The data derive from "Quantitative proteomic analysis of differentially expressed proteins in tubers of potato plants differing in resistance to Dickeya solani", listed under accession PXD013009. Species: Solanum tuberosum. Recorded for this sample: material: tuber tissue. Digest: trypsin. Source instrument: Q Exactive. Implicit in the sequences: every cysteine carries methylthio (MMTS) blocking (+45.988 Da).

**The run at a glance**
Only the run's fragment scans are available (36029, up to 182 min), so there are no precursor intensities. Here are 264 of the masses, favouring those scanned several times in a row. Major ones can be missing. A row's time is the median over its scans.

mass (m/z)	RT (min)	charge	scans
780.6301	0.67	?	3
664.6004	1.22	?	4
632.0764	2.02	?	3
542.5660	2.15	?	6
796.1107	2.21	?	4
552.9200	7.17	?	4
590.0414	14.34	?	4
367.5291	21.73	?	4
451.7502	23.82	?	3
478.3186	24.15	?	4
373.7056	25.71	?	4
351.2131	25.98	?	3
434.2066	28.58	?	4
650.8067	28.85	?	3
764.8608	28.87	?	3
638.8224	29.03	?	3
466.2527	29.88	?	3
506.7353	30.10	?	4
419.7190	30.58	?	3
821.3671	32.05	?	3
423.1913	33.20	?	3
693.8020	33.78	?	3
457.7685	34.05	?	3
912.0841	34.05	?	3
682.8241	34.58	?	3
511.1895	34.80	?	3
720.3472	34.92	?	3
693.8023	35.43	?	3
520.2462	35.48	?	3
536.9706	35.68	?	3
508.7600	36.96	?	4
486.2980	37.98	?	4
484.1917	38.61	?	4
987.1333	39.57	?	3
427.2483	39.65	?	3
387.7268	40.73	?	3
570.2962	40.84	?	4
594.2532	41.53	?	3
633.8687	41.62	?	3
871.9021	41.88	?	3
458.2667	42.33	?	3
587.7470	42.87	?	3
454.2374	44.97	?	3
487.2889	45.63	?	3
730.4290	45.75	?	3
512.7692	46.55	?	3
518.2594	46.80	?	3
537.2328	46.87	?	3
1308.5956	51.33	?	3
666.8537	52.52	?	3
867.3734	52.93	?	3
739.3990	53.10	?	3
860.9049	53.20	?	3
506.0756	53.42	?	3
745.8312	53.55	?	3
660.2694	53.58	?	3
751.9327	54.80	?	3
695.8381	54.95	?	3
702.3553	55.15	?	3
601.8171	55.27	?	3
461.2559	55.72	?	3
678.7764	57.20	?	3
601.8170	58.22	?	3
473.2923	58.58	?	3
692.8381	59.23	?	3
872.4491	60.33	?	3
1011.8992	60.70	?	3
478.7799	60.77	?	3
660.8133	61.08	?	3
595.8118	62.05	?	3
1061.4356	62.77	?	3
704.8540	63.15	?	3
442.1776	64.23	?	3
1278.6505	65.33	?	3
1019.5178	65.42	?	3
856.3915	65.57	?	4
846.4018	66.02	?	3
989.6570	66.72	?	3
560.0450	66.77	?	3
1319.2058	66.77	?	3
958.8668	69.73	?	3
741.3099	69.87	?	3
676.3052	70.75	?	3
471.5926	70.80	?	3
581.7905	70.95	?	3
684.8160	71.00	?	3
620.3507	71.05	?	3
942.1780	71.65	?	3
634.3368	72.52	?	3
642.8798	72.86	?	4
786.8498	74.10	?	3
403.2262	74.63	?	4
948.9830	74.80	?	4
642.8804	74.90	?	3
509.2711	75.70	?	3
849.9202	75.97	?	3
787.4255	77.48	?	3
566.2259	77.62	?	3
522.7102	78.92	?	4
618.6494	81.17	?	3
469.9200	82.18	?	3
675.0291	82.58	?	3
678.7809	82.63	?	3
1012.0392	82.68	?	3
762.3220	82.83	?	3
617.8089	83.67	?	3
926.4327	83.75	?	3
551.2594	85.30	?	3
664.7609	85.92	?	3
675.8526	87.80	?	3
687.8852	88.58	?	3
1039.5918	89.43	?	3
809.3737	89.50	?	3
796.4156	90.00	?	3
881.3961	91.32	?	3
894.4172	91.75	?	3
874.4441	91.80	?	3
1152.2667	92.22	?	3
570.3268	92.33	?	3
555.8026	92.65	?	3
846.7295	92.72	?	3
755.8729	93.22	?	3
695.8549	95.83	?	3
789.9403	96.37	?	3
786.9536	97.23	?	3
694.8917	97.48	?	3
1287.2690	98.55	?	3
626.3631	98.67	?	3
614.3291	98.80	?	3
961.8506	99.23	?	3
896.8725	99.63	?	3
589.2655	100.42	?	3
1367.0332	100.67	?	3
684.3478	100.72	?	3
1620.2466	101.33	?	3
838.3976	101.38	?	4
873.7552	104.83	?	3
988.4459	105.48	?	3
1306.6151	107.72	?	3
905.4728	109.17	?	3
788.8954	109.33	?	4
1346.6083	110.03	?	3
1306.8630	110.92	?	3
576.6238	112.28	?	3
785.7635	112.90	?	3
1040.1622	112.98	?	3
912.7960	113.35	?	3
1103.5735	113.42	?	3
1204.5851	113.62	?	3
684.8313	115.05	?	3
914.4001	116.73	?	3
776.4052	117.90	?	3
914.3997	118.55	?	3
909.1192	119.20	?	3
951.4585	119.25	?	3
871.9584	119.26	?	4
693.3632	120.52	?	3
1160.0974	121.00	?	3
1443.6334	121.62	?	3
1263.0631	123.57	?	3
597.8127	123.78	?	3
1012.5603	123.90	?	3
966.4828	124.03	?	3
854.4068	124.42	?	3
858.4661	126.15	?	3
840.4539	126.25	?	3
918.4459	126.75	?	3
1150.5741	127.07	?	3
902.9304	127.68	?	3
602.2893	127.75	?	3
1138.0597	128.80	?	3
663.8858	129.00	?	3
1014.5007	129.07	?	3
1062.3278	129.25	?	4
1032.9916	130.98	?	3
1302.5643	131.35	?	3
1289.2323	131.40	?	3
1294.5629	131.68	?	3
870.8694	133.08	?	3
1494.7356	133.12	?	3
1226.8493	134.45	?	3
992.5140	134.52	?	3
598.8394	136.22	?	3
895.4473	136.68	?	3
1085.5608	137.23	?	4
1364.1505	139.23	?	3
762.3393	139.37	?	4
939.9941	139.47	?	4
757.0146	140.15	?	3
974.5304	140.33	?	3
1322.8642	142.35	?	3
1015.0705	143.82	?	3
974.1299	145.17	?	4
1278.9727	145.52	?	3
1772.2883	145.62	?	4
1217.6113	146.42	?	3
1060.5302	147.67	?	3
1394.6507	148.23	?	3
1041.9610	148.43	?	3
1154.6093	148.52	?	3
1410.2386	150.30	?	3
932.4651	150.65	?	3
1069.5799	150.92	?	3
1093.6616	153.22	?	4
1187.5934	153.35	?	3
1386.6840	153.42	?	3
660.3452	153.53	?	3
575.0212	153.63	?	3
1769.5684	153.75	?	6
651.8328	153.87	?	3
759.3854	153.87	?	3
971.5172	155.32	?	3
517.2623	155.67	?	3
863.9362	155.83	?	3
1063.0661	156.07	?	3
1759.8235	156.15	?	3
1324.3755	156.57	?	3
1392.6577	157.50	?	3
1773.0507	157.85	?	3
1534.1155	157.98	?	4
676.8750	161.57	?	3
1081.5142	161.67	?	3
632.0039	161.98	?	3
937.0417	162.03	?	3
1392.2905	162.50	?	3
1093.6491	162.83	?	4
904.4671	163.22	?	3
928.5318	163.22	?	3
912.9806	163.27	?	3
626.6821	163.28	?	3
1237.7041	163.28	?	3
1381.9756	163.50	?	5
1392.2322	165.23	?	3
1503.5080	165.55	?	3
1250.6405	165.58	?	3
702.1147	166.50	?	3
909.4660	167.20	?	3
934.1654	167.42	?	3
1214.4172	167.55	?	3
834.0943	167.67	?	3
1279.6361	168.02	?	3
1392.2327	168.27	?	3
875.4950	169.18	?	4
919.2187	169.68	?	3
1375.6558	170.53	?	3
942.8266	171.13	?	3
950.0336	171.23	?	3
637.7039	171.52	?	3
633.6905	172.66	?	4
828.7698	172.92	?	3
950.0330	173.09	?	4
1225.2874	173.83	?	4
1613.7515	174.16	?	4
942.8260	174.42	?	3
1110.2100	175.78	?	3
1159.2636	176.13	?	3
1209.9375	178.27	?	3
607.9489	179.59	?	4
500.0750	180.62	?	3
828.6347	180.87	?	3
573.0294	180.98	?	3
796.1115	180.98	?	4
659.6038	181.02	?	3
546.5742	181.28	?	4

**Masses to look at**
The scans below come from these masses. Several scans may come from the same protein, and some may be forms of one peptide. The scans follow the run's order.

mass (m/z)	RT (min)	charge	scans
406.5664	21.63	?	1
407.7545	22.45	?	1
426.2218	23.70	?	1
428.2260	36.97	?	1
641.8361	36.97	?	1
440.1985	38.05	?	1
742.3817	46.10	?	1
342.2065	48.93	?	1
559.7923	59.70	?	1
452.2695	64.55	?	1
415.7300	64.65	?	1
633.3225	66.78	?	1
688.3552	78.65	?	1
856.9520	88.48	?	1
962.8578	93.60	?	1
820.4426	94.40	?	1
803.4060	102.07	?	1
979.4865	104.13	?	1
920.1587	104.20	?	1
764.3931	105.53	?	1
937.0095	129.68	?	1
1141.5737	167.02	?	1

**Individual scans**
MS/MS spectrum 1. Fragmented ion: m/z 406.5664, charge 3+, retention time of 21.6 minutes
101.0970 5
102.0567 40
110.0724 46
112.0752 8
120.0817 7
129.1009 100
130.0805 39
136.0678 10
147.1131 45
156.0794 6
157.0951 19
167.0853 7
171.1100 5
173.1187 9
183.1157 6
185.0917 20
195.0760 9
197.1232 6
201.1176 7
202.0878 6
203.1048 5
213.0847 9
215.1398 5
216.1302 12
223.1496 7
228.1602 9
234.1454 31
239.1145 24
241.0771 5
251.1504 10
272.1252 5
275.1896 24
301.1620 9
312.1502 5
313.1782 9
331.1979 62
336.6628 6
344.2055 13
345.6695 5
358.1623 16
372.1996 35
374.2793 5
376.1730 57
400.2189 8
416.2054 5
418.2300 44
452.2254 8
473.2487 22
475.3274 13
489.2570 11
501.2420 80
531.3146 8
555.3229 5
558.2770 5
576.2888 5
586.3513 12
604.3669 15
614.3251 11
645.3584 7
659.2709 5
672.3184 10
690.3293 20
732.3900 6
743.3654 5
Match: RSGAEIETVKK - almost certain
From: HTH cro/C1-type domain-containing protein (KY290_004712, A0ABQ7WC01)
Fragment assignments:
m/z 102.0567: immonium E
m/z 129.1009: y1-H2O
m/z 147.1131: y1
m/z 301.1620: b3
m/z 344.2055: a4
m/z 372.1996: b4
m/z 374.2793: y3
m/z 473.2487: a5
m/z 475.3274: y4
m/z 501.2420: b5
m/z 586.3513: y5-H2O
m/z 604.3669: y5
m/z 614.3251: b6
m/z 743.3654: b7

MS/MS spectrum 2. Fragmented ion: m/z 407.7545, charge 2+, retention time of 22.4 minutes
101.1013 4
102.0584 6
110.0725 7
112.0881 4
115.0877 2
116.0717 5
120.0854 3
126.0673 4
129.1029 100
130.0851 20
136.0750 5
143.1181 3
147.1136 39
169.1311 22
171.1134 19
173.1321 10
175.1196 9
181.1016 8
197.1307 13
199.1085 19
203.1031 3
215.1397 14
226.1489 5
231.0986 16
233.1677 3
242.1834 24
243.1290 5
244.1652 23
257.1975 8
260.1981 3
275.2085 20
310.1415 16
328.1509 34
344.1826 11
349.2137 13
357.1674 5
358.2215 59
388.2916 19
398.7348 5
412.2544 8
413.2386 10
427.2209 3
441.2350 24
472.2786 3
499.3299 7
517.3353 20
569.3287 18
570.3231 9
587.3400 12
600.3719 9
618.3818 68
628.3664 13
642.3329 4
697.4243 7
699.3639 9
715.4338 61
Match: VPTELKK - almost certain
From: HTH cro/C1-type domain-containing protein (KY290_004712, A0ABQ7WC01)
Fragment assignments:
m/z 129.1029: y1-H2O
m/z 130.0851: y1-NH3
m/z 147.1136: y1
m/z 169.1311: a2
m/z 171.1134: internal-PT-CO
m/z 197.1307: b2
m/z 199.1085: internal-PT
m/z 203.1031: internal-TE-CO
m/z 231.0986: internal-TE
m/z 257.1975: y2-H2O
m/z 275.2085: y2
m/z 310.1415: internal-PTE-H2O
m/z 328.1509: internal-PTE
m/z 344.1826: internal-TEL
m/z 349.2137: y6-H2O^2
m/z 358.2215: y6^2
m/z 388.2916: y3
m/z 427.2209: b4
m/z 441.2350: internal-PTEL
m/z 472.2786: internal-TELK
m/z 499.3299: y4-H2O
m/z 517.3353: y4
m/z 569.3287: internal-PTELK
m/z 600.3719: y5-H2O
m/z 618.3818: y5
m/z 697.4243: y6-H2O
m/z 715.4338: y6

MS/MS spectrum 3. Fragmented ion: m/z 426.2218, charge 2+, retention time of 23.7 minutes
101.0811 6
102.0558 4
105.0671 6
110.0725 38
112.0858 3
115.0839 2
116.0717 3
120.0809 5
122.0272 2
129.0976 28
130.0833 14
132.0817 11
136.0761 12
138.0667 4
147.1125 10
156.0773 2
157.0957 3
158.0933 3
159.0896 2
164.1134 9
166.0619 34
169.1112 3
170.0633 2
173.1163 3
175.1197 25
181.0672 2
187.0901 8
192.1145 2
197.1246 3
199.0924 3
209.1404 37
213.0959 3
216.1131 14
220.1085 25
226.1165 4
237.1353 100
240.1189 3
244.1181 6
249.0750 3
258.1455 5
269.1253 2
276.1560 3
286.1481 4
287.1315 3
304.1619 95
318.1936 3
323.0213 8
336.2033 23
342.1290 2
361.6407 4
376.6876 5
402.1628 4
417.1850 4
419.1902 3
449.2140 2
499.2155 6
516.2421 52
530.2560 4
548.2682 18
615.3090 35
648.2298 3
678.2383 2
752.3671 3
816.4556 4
Match: HVPQNEK - more likely than not
From: RING-type domain-containing protein (KY290_029882, A0ABQ7ULZ3), if the peptide is right
Fragment assignments:
m/z 102.0558: immonium E
m/z 110.0725: immonium H
m/z 147.1125: y1
m/z 209.1404: a2
m/z 237.1353: b2
m/z 258.1455: y2-H2O
m/z 276.1560: y2
m/z 615.3090: y5

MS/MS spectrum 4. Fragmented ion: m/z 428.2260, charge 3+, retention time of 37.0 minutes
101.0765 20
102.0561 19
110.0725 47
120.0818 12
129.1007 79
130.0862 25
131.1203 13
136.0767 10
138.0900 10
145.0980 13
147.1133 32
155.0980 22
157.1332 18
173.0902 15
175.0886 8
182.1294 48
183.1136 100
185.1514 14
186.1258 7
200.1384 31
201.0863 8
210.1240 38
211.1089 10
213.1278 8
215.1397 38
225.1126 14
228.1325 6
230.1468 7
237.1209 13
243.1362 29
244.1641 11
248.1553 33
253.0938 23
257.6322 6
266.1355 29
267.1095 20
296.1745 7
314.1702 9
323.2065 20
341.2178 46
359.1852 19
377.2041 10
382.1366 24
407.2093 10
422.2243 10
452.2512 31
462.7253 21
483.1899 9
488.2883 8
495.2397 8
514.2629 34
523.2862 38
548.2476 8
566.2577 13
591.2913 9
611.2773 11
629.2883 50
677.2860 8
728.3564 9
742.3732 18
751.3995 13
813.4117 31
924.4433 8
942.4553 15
Match: QVIEAIDHETK - almost certain
From: Major latex (LOC102582960, M1AFT2)
Fragment assignments:
m/z 102.0561: immonium E
m/z 110.0725: immonium H
m/z 129.1007: y1-H2O
m/z 130.0862: y1-NH3
m/z 147.1133: y1
m/z 200.1384: a2
m/z 201.0863: internal-EA
m/z 210.1240: b2-H2O
m/z 211.1089: b2-NH3
m/z 215.1397: internal-IE-CO
m/z 228.1325: b2
m/z 243.1362: internal-IE
m/z 253.0938: internal-DH
m/z 257.6322: y4^2
m/z 267.1095: internal-HE
m/z 314.1702: internal-IEA
m/z 323.2065: b3-H2O
m/z 341.2178: b3
m/z 377.2041: y3
m/z 382.1366: internal-DHE
m/z 407.2093: y7^2
m/z 422.2243: parent-H2O^3
m/z 452.2512: b4-H2O
m/z 462.7253: y8-H2O^2
m/z 514.2629: y4
m/z 523.2862: b5-H2O
m/z 611.2773: y5-H2O
m/z 629.2883: y5
m/z 742.3732: y6
m/z 751.3995: b7-H2O
m/z 813.4117: y7
m/z 924.4433: y8-H2O
m/z 942.4553: y8

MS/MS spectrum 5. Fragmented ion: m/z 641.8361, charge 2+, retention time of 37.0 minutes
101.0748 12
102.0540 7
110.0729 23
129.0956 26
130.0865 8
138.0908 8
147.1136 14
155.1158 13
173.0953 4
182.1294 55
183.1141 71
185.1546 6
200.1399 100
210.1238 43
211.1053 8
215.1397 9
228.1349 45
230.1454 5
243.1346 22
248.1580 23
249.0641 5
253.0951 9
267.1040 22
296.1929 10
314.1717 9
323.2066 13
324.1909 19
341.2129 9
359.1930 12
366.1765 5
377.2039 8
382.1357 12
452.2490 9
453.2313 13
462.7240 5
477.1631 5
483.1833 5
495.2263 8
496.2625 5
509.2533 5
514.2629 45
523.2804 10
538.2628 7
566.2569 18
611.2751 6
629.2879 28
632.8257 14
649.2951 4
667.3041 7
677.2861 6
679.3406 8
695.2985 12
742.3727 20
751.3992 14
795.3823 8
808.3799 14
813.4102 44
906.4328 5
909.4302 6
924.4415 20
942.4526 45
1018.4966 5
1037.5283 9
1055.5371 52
The same neutral mass as scan 4, at another charge and at about the same time. The peaks in common include that scan's b2, y1, y3, y4, y5, y6, y7 and y8.
Match: QVIEAIDHETK - almost certain
From: Major latex (LOC102582960, M1AFT2)
Fragment assignments:
m/z 102.0540: immonium E
m/z 110.0729: immonium H
m/z 130.0865: y1-NH3
m/z 147.1136: y1
m/z 200.1399: a2
m/z 210.1238: b2-H2O
m/z 211.1053: b2-NH3
m/z 215.1397: internal-IE-CO
m/z 228.1349: b2
m/z 243.1346: internal-IE
m/z 248.1580: y2
m/z 253.0951: internal-DH
m/z 314.1717: internal-IEA
m/z 323.2066: b3-H2O
m/z 324.1909: b3-NH3
m/z 359.1930: y3-H2O
m/z 366.1765: internal-IDH
m/z 377.2039: y3
m/z 382.1357: internal-DHE
m/z 452.2490: b4-H2O
m/z 453.2313: b4-NH3
m/z 462.7240: y8-H2O^2
m/z 483.1833: internal-DHET
m/z 509.2533: b9-H2O^2
m/z 514.2629: y4
m/z 611.2751: y5-H2O
m/z 629.2879: y5
m/z 632.8257: parent-H2O^2
m/z 742.3727: y6
m/z 751.3992: b7-H2O
m/z 813.4102: y7
m/z 924.4415: y8-H2O
m/z 942.4526: y8
m/z 1037.5283: y9-H2O
m/z 1055.5371: y9

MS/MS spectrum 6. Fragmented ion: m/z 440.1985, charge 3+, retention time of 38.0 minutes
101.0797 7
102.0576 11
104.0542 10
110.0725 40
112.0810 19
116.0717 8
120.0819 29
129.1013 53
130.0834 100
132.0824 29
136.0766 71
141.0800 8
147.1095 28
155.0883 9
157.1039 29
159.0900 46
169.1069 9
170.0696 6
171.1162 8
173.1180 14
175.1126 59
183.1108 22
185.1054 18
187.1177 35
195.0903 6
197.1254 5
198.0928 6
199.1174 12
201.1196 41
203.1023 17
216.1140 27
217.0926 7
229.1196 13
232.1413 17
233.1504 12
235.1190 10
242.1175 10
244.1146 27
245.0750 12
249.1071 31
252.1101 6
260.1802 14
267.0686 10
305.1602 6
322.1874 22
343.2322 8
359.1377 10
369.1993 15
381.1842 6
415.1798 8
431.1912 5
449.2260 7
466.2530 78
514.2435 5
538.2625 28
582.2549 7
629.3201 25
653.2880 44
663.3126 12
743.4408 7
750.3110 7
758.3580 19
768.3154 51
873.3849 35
Match: TTGWDEYPHGR - almost certain
From: Methylenetetrahydrofolate reductase (KY290_009056, A0ABQ7WCD5)
Fragment assignments:
m/z 110.0725: immonium H
m/z 136.0766: immonium Y
m/z 159.0900: immonium W
m/z 185.1054: y3^2
m/z 203.1023: b2
m/z 232.1413: y2
m/z 242.1175: b3-H2O
m/z 359.1377: internal-GWD
m/z 369.1993: y3
m/z 449.2260: y4-NH3
m/z 466.2530: y4
m/z 629.3201: y5
m/z 758.3580: y6
m/z 873.3849: y7

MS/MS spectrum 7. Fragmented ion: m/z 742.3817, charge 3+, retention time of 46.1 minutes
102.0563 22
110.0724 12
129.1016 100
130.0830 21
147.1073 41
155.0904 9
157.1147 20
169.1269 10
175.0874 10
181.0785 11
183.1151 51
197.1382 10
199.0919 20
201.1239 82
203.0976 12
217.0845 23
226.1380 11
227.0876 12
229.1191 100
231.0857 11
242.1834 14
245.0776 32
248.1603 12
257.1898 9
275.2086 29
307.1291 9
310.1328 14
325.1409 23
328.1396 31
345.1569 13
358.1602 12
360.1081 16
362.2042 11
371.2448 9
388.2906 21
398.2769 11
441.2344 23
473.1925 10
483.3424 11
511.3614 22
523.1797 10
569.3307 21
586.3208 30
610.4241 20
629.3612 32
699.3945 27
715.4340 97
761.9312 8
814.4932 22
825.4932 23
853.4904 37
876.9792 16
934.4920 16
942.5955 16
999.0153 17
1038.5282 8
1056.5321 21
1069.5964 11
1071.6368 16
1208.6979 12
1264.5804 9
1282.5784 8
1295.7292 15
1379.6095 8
Compared with scan 2, the neutral mass is about 1410.63 Da heavier. The peaks in common include scan 2's y2, y3 and y6.
Match: LDEDTENLSHEKVPTELKK - almost certain
From: HTH cro/C1-type domain-containing protein (KY290_004712, A0ABQ7WC01)
Fragment assignments:
m/z 102.0563: immonium E
m/z 110.0724: immonium H
m/z 129.1016: y1-H2O
m/z 201.1239: a2
m/z 229.1191: b2
m/z 275.2086: y2
m/z 358.1602: b3
m/z 388.2906: y3
m/z 441.2344: internal-PTEL
m/z 473.1925: b4
m/z 569.3307: internal-PTELK
m/z 715.4340: y6
m/z 761.9312: y13^2
m/z 814.4932: y7
m/z 876.9792: y15^2
m/z 934.4920: y16^2
m/z 942.5955: y8
m/z 999.0153: y17^2
m/z 1056.5321: y18^2
m/z 1071.6368: y9
m/z 1208.6979: y10
m/z 1295.7292: y11

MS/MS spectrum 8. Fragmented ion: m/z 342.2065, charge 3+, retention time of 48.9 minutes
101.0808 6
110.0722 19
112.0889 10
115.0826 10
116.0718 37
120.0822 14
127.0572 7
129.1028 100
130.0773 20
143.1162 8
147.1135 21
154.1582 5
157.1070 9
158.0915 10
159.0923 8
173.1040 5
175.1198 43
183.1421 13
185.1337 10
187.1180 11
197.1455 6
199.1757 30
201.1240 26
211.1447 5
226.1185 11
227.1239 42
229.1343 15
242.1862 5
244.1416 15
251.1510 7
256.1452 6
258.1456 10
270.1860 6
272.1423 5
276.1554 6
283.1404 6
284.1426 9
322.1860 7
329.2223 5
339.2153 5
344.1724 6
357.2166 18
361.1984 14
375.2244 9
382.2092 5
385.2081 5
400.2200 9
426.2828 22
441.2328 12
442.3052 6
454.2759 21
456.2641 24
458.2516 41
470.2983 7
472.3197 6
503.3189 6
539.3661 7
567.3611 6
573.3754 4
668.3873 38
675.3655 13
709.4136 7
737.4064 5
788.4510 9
Match: ISRPLPWR - almost certain
From: Methylenetetrahydrofolate reductase (KY290_009056, A0ABQ7WCD5)
Fragment assignments:
m/z 157.1070: y1-H2O
m/z 158.0915: y1-NH3
m/z 159.0923: immonium W
m/z 175.1198: y1
m/z 201.1240: b2
m/z 339.2153: b3-H2O
m/z 344.1724: y2-NH3
m/z 361.1984: y2
m/z 426.2828: a4
m/z 454.2759: b4
m/z 456.2641: y7^2
m/z 458.2516: y3
m/z 539.3661: a5
m/z 567.3611: b5
m/z 668.3873: y5

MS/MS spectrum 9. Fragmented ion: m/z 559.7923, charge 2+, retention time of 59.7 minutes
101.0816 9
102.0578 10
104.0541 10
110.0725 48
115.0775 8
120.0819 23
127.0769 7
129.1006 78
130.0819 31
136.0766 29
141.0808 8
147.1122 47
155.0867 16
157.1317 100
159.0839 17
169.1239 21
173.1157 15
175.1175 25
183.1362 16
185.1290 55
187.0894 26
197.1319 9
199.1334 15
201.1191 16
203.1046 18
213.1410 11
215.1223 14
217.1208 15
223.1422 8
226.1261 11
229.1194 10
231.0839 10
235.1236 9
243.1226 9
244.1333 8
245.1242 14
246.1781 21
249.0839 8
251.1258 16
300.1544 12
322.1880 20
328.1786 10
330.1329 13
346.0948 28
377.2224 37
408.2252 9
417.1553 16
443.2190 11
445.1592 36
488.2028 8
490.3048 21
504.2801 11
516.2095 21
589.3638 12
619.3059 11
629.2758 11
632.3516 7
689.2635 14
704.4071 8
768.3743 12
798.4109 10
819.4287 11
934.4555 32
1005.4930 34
Match: IADDDVIMVK - almost certain
From: T-complex protein 1 subunit alpha (KY290_002145, A0ABQ7WP83)
Fragment assignments:
m/z 104.0541: immonium M
m/z 129.1006: y1-H2O
m/z 147.1122: y1
m/z 157.1317: a2
m/z 185.1290: b2
m/z 246.1781: y2
m/z 300.1544: b3
m/z 377.2224: y3
m/z 445.1592: internal-DDDV
m/z 490.3048: y4
m/z 589.3638: y5
m/z 629.2758: b6
m/z 704.4071: y6
m/z 819.4287: y7
m/z 934.4555: y8
m/z 1005.4930: y9

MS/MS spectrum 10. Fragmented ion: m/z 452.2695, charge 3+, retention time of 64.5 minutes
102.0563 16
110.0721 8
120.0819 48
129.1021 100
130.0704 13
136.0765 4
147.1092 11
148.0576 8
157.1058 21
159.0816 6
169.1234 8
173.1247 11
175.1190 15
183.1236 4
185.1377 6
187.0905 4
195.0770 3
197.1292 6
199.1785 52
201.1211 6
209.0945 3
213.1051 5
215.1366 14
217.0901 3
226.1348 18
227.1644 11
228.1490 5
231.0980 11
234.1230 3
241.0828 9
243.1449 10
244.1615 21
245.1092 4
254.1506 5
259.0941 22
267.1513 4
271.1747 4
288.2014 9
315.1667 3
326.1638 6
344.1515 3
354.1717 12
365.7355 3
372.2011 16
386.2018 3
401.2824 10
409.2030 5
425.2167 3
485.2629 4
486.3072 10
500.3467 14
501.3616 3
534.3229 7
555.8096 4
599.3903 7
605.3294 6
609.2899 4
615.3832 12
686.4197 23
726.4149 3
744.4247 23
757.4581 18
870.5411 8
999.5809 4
Match: LIEELASLNKPK - almost certain
From: Uncharacterized protein (KY290_002960, A0ABQ7WTQ2)
Fragment assignments:
m/z 102.0563: immonium E
m/z 129.1021: y1-H2O
m/z 199.1785: a2
m/z 244.1615: y2
m/z 315.1667: internal-SLN
m/z 386.2018: internal-ASLN
m/z 485.2629: b4
m/z 486.3072: y4
m/z 555.8096: y10-H2O^2
m/z 599.3903: y5
m/z 686.4197: y6
m/z 757.4581: y7
m/z 870.5411: y8
m/z 999.5809: y9

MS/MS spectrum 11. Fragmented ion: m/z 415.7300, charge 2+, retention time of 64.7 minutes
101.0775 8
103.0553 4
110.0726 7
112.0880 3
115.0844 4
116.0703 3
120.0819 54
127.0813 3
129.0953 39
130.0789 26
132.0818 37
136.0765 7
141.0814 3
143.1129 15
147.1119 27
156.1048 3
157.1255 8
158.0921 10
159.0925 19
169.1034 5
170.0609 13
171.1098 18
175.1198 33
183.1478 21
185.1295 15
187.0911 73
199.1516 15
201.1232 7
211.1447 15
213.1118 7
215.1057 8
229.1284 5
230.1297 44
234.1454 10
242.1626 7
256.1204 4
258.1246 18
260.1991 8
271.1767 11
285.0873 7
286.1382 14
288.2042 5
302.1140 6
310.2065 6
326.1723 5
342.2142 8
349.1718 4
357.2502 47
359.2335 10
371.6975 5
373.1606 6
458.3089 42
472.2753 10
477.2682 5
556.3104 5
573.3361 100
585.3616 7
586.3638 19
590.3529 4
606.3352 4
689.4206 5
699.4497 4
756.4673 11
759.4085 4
Match: AWDVALR - almost certain
From: peptidylprolyl isomerase (KY290_023267, A0ABQ7V8F1)
Fragment assignments:
m/z 112.0880: immonium R-NH3
m/z 158.0921: y1-NH3
m/z 159.0925: immonium W
m/z 175.1198: y1
m/z 230.1297: a2
m/z 258.1246: b2
m/z 271.1767: y2-NH3
m/z 286.1382: internal-DVA
m/z 288.2042: y2
m/z 342.2142: y3-NH3
m/z 359.2335: y3
m/z 371.6975: y6-NH3^2
m/z 458.3089: y4
m/z 556.3104: y5-NH3
m/z 573.3361: y5
m/z 759.4085: y6
Apparently also in the isolation window: FPTPLVIKDSK/3 at m/z 415.58, with y1 147.1119, y2 234.1454, y3 349.1718, y4 477.2682, y5 590.3529, y6 689.4206

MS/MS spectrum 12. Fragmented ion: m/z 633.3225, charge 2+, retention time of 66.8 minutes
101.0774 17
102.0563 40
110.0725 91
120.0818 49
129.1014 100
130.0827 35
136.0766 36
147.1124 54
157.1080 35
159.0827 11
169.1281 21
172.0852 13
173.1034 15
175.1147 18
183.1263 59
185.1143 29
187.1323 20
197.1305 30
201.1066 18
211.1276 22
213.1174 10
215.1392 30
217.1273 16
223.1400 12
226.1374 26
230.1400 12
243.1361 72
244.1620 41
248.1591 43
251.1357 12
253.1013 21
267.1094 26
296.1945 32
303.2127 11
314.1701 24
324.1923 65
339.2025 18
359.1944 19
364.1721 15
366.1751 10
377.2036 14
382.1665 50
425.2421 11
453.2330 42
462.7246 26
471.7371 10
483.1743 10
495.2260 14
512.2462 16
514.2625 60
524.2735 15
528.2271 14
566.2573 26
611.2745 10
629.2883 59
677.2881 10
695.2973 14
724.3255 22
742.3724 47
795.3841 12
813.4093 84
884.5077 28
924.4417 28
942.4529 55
Relative to scan 4, the neutral mass is about 17.03 Da lighter. Recurring here: that scan's y1, y3, y4, y5, y6, y7 and y8. Shifted by that mass: scan 4's b3 to 324.1923.
Match: (-17.03)-QVIEAIDHETK - almost certain
From: Major latex (LOC102582960, M1AFT2)
Fragment assignments:
m/z 102.0563: immonium E
m/z 110.0725: immonium H
m/z 129.1014: y1-H2O
m/z 147.1124: y1
m/z 215.1392: internal-IE-CO
m/z 243.1361: internal-IE
m/z 248.1591: y2
m/z 267.1094: internal-HE
m/z 296.1945: a3
m/z 314.1701: internal-IEA
m/z 324.1923: b3
m/z 359.1944: y3-H2O
m/z 366.1751: internal-IDH
m/z 377.2036: y3
m/z 425.2421: a4
m/z 453.2330: b4
m/z 462.7246: y8-H2O^2
m/z 514.2625: y4
m/z 524.2735: b5
m/z 611.2745: y5-H2O
m/z 629.2883: y5
m/z 742.3724: y6
m/z 813.4093: y7
m/z 924.4417: y8-H2O
m/z 942.4529: y8

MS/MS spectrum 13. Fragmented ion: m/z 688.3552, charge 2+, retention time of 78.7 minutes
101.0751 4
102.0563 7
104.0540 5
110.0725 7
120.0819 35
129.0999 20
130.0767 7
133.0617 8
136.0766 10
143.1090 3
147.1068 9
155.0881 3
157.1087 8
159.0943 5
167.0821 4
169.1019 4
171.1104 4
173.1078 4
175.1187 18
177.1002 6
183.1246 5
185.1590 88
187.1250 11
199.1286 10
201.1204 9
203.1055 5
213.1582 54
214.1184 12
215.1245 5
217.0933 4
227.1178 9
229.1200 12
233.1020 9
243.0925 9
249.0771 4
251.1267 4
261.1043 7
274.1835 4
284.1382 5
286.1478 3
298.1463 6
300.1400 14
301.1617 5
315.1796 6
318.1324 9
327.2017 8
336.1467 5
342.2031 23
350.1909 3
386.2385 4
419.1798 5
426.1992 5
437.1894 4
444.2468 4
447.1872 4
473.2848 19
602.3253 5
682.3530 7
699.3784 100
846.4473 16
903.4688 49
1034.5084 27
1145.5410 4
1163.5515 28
Match: LVEMGFPEAQVR - almost certain
From: E2 ubiquitin-conjugating enzyme (Q2VCK7)
Fragment assignments:
m/z 102.0563: immonium E
m/z 104.0540: immonium M
m/z 120.0819: immonium F
m/z 157.1087: y1-H2O
m/z 175.1187: y1
m/z 213.1582: b2
m/z 229.1200: internal-VE
m/z 342.2031: b3
m/z 350.1909: y6^2
m/z 426.1992: internal-PEAQ
m/z 473.2848: y4
m/z 602.3253: y5
m/z 682.3530: y6-NH3
m/z 699.3784: y6
m/z 846.4473: y7
m/z 903.4688: y8
m/z 1034.5084: y9
m/z 1145.5410: y10-H2O
m/z 1163.5515: y10

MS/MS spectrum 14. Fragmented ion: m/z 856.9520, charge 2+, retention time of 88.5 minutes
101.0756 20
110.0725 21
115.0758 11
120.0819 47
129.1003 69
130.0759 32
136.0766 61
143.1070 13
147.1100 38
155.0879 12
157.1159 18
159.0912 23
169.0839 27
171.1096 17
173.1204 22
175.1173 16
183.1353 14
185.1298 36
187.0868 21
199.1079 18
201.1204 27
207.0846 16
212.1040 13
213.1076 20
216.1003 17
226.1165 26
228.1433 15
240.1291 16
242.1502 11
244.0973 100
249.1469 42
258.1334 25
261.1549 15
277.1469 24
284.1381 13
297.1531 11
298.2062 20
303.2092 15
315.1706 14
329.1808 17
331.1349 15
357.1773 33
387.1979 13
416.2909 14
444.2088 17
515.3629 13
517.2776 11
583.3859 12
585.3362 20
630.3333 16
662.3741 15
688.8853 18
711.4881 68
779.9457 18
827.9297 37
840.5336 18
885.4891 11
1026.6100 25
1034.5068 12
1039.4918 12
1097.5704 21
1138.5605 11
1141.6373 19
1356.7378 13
Match: (+42.01)-SGGLSQDWEPVVIRK - almost certain
From: a variant or close relative of HTH cro/C1-type domain-containing protein (KY290_004712, A0ABQ7WC01)
Fragment assignments:
m/z 147.1100: y1
m/z 159.0912: immonium W
m/z 216.1003: a3
m/z 244.0973: b3
m/z 303.2092: y2
m/z 329.1808: a4
m/z 357.1773: b4
m/z 416.2909: y3
m/z 444.2088: b5
m/z 515.3629: y4
m/z 711.4881: y6
m/z 840.5336: y7
m/z 1026.6100: y8
m/z 1141.6373: y9
m/z 1356.7378: y11

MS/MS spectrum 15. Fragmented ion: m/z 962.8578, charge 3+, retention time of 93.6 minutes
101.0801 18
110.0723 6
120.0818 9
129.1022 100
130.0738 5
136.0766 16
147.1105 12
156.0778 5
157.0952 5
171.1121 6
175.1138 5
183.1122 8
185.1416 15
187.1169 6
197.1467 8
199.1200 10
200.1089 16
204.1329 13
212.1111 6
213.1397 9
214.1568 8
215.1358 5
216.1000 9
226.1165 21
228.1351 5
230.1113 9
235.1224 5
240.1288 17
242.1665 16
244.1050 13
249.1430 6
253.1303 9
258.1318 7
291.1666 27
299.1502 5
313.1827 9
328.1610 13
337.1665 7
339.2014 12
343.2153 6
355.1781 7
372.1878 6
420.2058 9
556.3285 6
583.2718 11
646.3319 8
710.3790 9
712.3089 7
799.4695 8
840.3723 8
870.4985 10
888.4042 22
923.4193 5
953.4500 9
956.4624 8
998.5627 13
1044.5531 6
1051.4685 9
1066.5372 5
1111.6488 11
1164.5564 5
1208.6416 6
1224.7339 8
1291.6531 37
Match: KLTQSQLAQLINEKPQIIQEYESGK - almost certain
From: HTH cro/C1-type domain-containing protein (KY290_004712, A0ABQ7WC01)
Fragment assignments:
m/z 129.1022: y1-H2O
m/z 136.0766: immonium Y
m/z 147.1105: y1
m/z 204.1329: y2
m/z 291.1666: y3
m/z 339.2014: internal-PQI
m/z 372.1878: internal-NEK
m/z 420.2058: y4
m/z 556.3285: b10^2
m/z 583.2718: y5
m/z 646.3319: y11^2
m/z 710.3790: y12^2
m/z 712.3089: y6
m/z 799.4695: b7
m/z 840.3723: y7
m/z 870.4985: b8
m/z 953.4500: y8
m/z 998.5627: b9
m/z 1044.5531: y18^2
m/z 1066.5372: y9
m/z 1111.6488: b10
m/z 1208.6416: y21^2
m/z 1224.7339: b11
m/z 1291.6531: y11

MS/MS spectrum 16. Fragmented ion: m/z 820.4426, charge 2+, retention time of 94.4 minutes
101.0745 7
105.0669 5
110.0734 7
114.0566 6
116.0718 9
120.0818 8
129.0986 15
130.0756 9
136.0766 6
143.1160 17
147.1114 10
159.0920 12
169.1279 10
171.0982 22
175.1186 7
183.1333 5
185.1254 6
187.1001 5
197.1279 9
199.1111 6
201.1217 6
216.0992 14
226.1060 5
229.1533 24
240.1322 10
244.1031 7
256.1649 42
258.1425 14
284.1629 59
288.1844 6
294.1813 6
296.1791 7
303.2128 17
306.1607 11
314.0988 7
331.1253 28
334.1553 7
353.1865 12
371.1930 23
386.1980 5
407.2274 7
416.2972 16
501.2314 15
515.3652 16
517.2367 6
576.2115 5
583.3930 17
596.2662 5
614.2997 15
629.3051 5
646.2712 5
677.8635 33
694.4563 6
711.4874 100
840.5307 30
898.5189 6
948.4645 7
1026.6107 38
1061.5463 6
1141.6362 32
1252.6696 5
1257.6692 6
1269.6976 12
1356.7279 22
Match: (+42.01)-AGLSQDWEPVVIRK - almost certain
From: a variant or close relative of HTH cro/C1-type domain-containing protein (KY290_004712, A0ABQ7WC01)
Fragment assignments:
m/z 114.0566: b1
m/z 147.1114: y1
m/z 159.0920: immonium W
m/z 197.1279: internal-PV
m/z 201.1217: internal-LS
m/z 216.0992: internal-SQ
m/z 240.1322: internal-GLS-H2O
m/z 256.1649: a3
m/z 258.1425: internal-GLS
m/z 284.1629: b3
m/z 303.2128: y2
m/z 331.1253: internal-SQD
m/z 353.1865: b4-H2O
m/z 371.1930: b4
m/z 416.2972: y3
m/z 515.3652: y4
m/z 596.2662: b6-H2O
m/z 694.4563: y6-NH3
m/z 711.4874: y6
m/z 840.5307: y7
m/z 1026.6107: y8
m/z 1141.6362: y9
m/z 1252.6696: y10-NH3
m/z 1269.6976: y10
m/z 1356.7279: y11

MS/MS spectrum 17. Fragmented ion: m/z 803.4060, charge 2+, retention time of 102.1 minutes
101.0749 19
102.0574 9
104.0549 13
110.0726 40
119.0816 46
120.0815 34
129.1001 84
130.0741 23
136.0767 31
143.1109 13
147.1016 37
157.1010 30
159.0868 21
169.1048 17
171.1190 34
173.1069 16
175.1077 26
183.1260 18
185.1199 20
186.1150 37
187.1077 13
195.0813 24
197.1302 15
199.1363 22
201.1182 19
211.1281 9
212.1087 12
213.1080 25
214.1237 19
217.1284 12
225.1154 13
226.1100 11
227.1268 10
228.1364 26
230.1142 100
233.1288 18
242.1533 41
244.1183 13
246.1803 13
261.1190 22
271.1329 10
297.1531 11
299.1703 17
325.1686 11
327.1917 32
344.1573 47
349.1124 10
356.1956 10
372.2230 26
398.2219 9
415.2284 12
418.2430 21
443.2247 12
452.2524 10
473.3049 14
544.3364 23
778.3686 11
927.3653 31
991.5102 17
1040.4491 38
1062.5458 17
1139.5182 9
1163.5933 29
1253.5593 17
Match: TQNVTACQAVANIVK - almost certain
From: T-complex protein 1 subunit alpha (KY290_002145, A0ABQ7WP83)
Fragment assignments:
m/z 230.1142: b2
m/z 246.1803: y2
m/z 344.1573: b3
m/z 415.2284: a4
m/z 443.2247: b4
m/z 473.3049: y4
m/z 991.5102: y9
m/z 1062.5458: y10
m/z 1163.5933: y11

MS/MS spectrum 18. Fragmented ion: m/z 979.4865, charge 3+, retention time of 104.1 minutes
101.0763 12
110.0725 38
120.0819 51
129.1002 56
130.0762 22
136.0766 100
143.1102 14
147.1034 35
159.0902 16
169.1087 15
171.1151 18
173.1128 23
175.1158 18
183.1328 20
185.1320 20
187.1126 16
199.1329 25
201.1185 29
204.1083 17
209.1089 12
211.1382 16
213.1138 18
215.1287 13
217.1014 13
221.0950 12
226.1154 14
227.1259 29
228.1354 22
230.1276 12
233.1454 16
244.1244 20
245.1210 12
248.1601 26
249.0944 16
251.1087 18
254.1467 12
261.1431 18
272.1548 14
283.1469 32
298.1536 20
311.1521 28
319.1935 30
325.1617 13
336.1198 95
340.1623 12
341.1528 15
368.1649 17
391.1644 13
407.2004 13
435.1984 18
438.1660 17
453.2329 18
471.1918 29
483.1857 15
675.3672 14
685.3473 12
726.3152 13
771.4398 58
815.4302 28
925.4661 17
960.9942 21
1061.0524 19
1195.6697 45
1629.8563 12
Match: YGDYFGITVAGYPEAHPDVIPANGIATK - highly likely
From: Methylenetetrahydrofolate reductase (KY290_009056, A0ABQ7WCD5)
Fragment assignments:
m/z 110.0725: immonium H
m/z 120.0819: immonium F
m/z 136.0766: immonium Y
m/z 221.0950: b2
m/z 228.1354: internal-VAG
m/z 248.1601: y2
m/z 319.1935: y3
m/z 336.1198: b3
m/z 340.1623: internal-PANG
m/z 435.1984: internal-PEAH
m/z 483.1857: internal-GDYF
m/z 771.4398: y8
m/z 815.4302: y16^2
m/z 925.4661: y18^2
m/z 960.9942: y19^2
m/z 1061.0524: y21^2
m/z 1195.6697: y12
m/z 1629.8563: y16

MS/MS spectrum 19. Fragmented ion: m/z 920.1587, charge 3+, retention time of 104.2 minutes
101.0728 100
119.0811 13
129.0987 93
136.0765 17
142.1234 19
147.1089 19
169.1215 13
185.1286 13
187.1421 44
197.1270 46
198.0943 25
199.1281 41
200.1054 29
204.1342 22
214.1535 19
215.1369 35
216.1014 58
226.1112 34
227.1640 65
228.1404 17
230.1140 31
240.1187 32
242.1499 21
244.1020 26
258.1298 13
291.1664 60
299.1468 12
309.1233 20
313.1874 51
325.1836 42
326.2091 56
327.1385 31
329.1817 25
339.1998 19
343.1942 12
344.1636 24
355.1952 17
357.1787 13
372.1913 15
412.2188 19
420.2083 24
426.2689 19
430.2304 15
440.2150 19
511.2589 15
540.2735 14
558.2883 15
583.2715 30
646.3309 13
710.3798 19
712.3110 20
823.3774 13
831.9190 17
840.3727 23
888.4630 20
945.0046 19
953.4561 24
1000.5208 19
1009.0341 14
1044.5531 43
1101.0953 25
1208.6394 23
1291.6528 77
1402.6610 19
Compared with scan 15, this peptide measures about 128.10 Da lighter. The peaks in common include scan 15's y6, y7, y8, y11, y11^2, y12^2, y18^2 and y21^2.
Match: LTQSQLAQLINEKPQIIQEYESGK - almost certain
From: HTH cro/C1-type domain-containing protein (KY290_004712, A0ABQ7WC01)
Fragment assignments:
m/z 136.0765: immonium Y
m/z 185.1286: internal-LA
m/z 187.1421: a2
m/z 197.1270: b2-H2O
m/z 204.1342: y2
m/z 214.1535: internal-QL-CO
m/z 215.1369: b2
m/z 230.1140: internal-TQ
m/z 242.1499: internal-QL
m/z 291.1664: y3
m/z 313.1874: internal-QLA
m/z 325.1836: b3-H2O
m/z 329.1817: internal-SQL
m/z 339.1998: internal-PQI
m/z 343.1942: b3
m/z 355.1952: internal-EKP
m/z 357.1787: internal-INE
m/z 412.2188: b4-H2O
m/z 420.2083: y4
m/z 426.2689: internal-LAQL
m/z 430.2304: b4
m/z 540.2735: b5-H2O
m/z 558.2883: b5
m/z 583.2715: y5
m/z 646.3309: y11^2
m/z 710.3798: y12^2
m/z 712.3110: y6
m/z 831.9190: y14^2
m/z 840.3727: y7
m/z 888.4630: y15^2
m/z 945.0046: y16^2
m/z 953.4561: y8
m/z 1000.5208: y17-NH3^2
m/z 1009.0341: y17^2
m/z 1044.5531: y18^2
m/z 1101.0953: y19^2
m/z 1208.6394: y21^2
m/z 1291.6528: y11

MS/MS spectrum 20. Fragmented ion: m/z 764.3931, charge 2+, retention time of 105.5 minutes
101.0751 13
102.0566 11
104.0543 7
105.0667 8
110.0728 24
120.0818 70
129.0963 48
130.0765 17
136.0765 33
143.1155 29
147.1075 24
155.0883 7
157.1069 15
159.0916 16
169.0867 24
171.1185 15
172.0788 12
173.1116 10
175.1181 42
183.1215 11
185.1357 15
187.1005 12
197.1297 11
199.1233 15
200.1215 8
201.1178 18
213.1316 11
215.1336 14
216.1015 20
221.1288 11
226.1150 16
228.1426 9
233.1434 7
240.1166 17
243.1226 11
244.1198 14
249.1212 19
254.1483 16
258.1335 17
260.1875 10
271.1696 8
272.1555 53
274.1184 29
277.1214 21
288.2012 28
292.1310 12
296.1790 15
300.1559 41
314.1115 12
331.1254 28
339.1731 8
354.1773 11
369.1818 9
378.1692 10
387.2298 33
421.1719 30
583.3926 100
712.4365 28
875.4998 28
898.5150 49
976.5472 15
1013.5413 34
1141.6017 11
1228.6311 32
Match: (+42.01)-SGISQDWEPVVIR - almost certain
From: HTH cro/C1-type domain-containing protein (KY290_004712, A0ABQ7WC01)
Fragment assignments:
m/z 102.0566: a1
m/z 157.1069: y1-H2O
m/z 159.0916: immonium W
m/z 175.1181: y1
m/z 288.2012: y2
m/z 300.1559: b3
m/z 331.1254: internal-SQD
m/z 583.3926: y5
m/z 712.4365: y6
m/z 898.5150: y7
m/z 1013.5413: y8
m/z 1141.6017: y9
m/z 1228.6311: y10

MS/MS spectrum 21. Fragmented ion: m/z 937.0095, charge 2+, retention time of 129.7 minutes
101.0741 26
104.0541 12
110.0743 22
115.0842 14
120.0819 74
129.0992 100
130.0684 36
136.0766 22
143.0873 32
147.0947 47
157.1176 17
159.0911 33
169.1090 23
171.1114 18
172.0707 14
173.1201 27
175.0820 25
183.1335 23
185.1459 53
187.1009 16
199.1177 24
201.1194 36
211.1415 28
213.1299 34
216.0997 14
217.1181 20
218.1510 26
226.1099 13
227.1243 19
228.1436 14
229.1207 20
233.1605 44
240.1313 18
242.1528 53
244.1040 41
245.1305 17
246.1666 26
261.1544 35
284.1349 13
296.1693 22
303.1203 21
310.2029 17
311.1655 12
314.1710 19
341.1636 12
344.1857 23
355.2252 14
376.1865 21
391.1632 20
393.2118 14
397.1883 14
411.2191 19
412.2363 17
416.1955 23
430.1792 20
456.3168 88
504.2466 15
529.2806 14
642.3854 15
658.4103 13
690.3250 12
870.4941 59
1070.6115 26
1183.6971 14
Match: LFDQWLSLPDTTPLVK - highly likely
From: EF-hand domain-containing protein (KY290_025766, A0ABQ7UWK0)
Fragment assignments:
m/z 120.0819: immonium F
m/z 159.0911: immonium W
m/z 376.1865: b3
m/z 391.1632: internal-FDQ
m/z 456.3168: y4
m/z 504.2466: b4
m/z 658.4103: y6
m/z 690.3250: b5
m/z 870.4941: y8
m/z 1070.6115: y10
m/z 1183.6971: y11

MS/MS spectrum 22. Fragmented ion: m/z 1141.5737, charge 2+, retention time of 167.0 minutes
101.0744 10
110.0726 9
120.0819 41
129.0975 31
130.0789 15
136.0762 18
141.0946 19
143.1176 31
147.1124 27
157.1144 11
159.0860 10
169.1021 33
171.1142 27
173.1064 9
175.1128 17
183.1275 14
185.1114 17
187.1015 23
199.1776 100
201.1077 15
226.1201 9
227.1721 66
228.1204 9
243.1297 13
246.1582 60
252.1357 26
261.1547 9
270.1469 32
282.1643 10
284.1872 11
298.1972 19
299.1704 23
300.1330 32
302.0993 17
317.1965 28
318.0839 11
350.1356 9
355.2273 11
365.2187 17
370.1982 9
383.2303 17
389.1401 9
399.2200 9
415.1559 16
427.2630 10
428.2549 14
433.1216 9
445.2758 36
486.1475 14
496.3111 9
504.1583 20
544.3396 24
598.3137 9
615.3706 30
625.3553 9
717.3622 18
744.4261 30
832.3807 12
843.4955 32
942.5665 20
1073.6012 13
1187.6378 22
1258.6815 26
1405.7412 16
Match: LIADDSDFFANMVVEAVQAVK - almost certain
From: T-complex protein 1 subunit alpha (KY290_002145, A0ABQ7WP83)
Fragment assignments:
m/z 120.0819: immonium F
m/z 147.1124: y1
m/z 199.1776: a2
m/z 227.1721: b2
m/z 299.1704: internal-AVQ
m/z 302.0993: internal-ADD
m/z 350.1356: internal-SDF
m/z 399.2200: internal-VVEA
m/z 427.2630: y4-H2O
m/z 428.2549: y4-NH3
m/z 433.1216: internal-DDSD
m/z 445.2758: y4
m/z 544.3396: y5
m/z 615.3706: y6
m/z 744.4261: y7
m/z 843.4955: y8
m/z 942.5665: y9
m/z 1073.6012: y10
m/z 1187.6378: y11
m/z 1258.6815: y12
m/z 1405.7412: y13

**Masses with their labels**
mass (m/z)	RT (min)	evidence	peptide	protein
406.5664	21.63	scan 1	RSGAEIETVKK	HTH cro/C1-type domain-containing protein (A0ABQ7WC01)
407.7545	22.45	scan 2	VPTELKK	HTH cro/C1-type domain-containing protein (A0ABQ7WC01)
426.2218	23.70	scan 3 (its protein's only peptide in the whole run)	HVPQNEK (uncertain)	RING-type domain-containing protein (A0ABQ7ULZ3), if the peptide is right (rests on one peptide)
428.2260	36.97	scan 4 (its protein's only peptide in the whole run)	QVIEAIDHETK	Major latex (M1AFT2) (rests on one peptide)
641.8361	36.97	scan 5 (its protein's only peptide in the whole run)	QVIEAIDHETK	Major latex (M1AFT2) (rests on one peptide)
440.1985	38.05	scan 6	TTGWDEYPHGR	Methylenetetrahydrofolate reductase (A0ABQ7WCD5)
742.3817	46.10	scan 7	LDEDTENLSHEKVPTELKK	HTH cro/C1-type domain-containing protein (A0ABQ7WC01)
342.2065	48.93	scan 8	ISRPLPWR	Methylenetetrahydrofolate reductase (A0ABQ7WCD5)
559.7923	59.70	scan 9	IADDDVIMVK	T-complex protein 1 subunit alpha (A0ABQ7WP83)
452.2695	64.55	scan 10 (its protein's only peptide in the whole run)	LIEELASLNKPK	Uncharacterized protein (A0ABQ7WTQ2) (rests on one peptide)
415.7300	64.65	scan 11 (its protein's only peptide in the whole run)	AWDVALR	peptidylprolyl isomerase (A0ABQ7V8F1) (rests on one peptide)
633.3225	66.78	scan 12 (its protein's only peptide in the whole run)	(-17.03)-QVIEAIDHETK	Major latex (M1AFT2) (rests on one peptide)
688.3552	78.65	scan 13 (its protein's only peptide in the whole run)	LVEMGFPEAQVR	E2 ubiquitin-conjugating enzyme (Q2VCK7) (rests on one peptide)
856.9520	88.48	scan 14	(+42.01)-SGGLSQDWEPVVIRK	a variant or close relative of HTH cro/C1-type domain-containing protein (A0ABQ7WC01)
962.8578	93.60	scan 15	KLTQSQLAQLINEKPQIIQEYESGK	HTH cro/C1-type domain-containing protein (A0ABQ7WC01)
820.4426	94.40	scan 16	(+42.01)-AGLSQDWEPVVIRK	a variant or close relative of HTH cro/C1-type domain-containing protein (A0ABQ7WC01)
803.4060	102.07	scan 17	TQNVTACQAVANIVK	T-complex protein 1 subunit alpha (A0ABQ7WP83)
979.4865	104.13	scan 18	YGDYFGITVAGYPEAHPDVIPANGIATK	Methylenetetrahydrofolate reductase (A0ABQ7WCD5)
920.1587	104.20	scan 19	LTQSQLAQLINEKPQIIQEYESGK	HTH cro/C1-type domain-containing protein (A0ABQ7WC01)
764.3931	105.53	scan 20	(+42.01)-SGISQDWEPVVIR	HTH cro/C1-type domain-containing protein (A0ABQ7WC01)
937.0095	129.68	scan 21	LFDQWLSLPDTTPLVK	EF-hand domain-containing protein (A0ABQ7UWK0)
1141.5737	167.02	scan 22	LIADDSDFFANMVVEAVQAVK	T-complex protein 1 subunit alpha (A0ABQ7WP83)

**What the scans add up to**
- Scans 1, 2, 7, 14, 15, 16, 19 and 20: 8 peptides of HTH cro/C1-type domain-containing protein (KY290_004712, A0ABQ7WC01) or of its close relatives.
- Scans 6, 8 and 18: 3 peptides of Methylenetetrahydrofolate reductase (KY290_009056, A0ABQ7WCD5). These scans cover residues 142-169, 308-315 and 343-353 of its 594 residues.
- Scans 9, 17 and 22: 3 peptides of T-complex protein 1 subunit alpha (KY290_002145, A0ABQ7WP83). These scans cover residues 22-36, 163-183 and 359-368 of its 545 residues.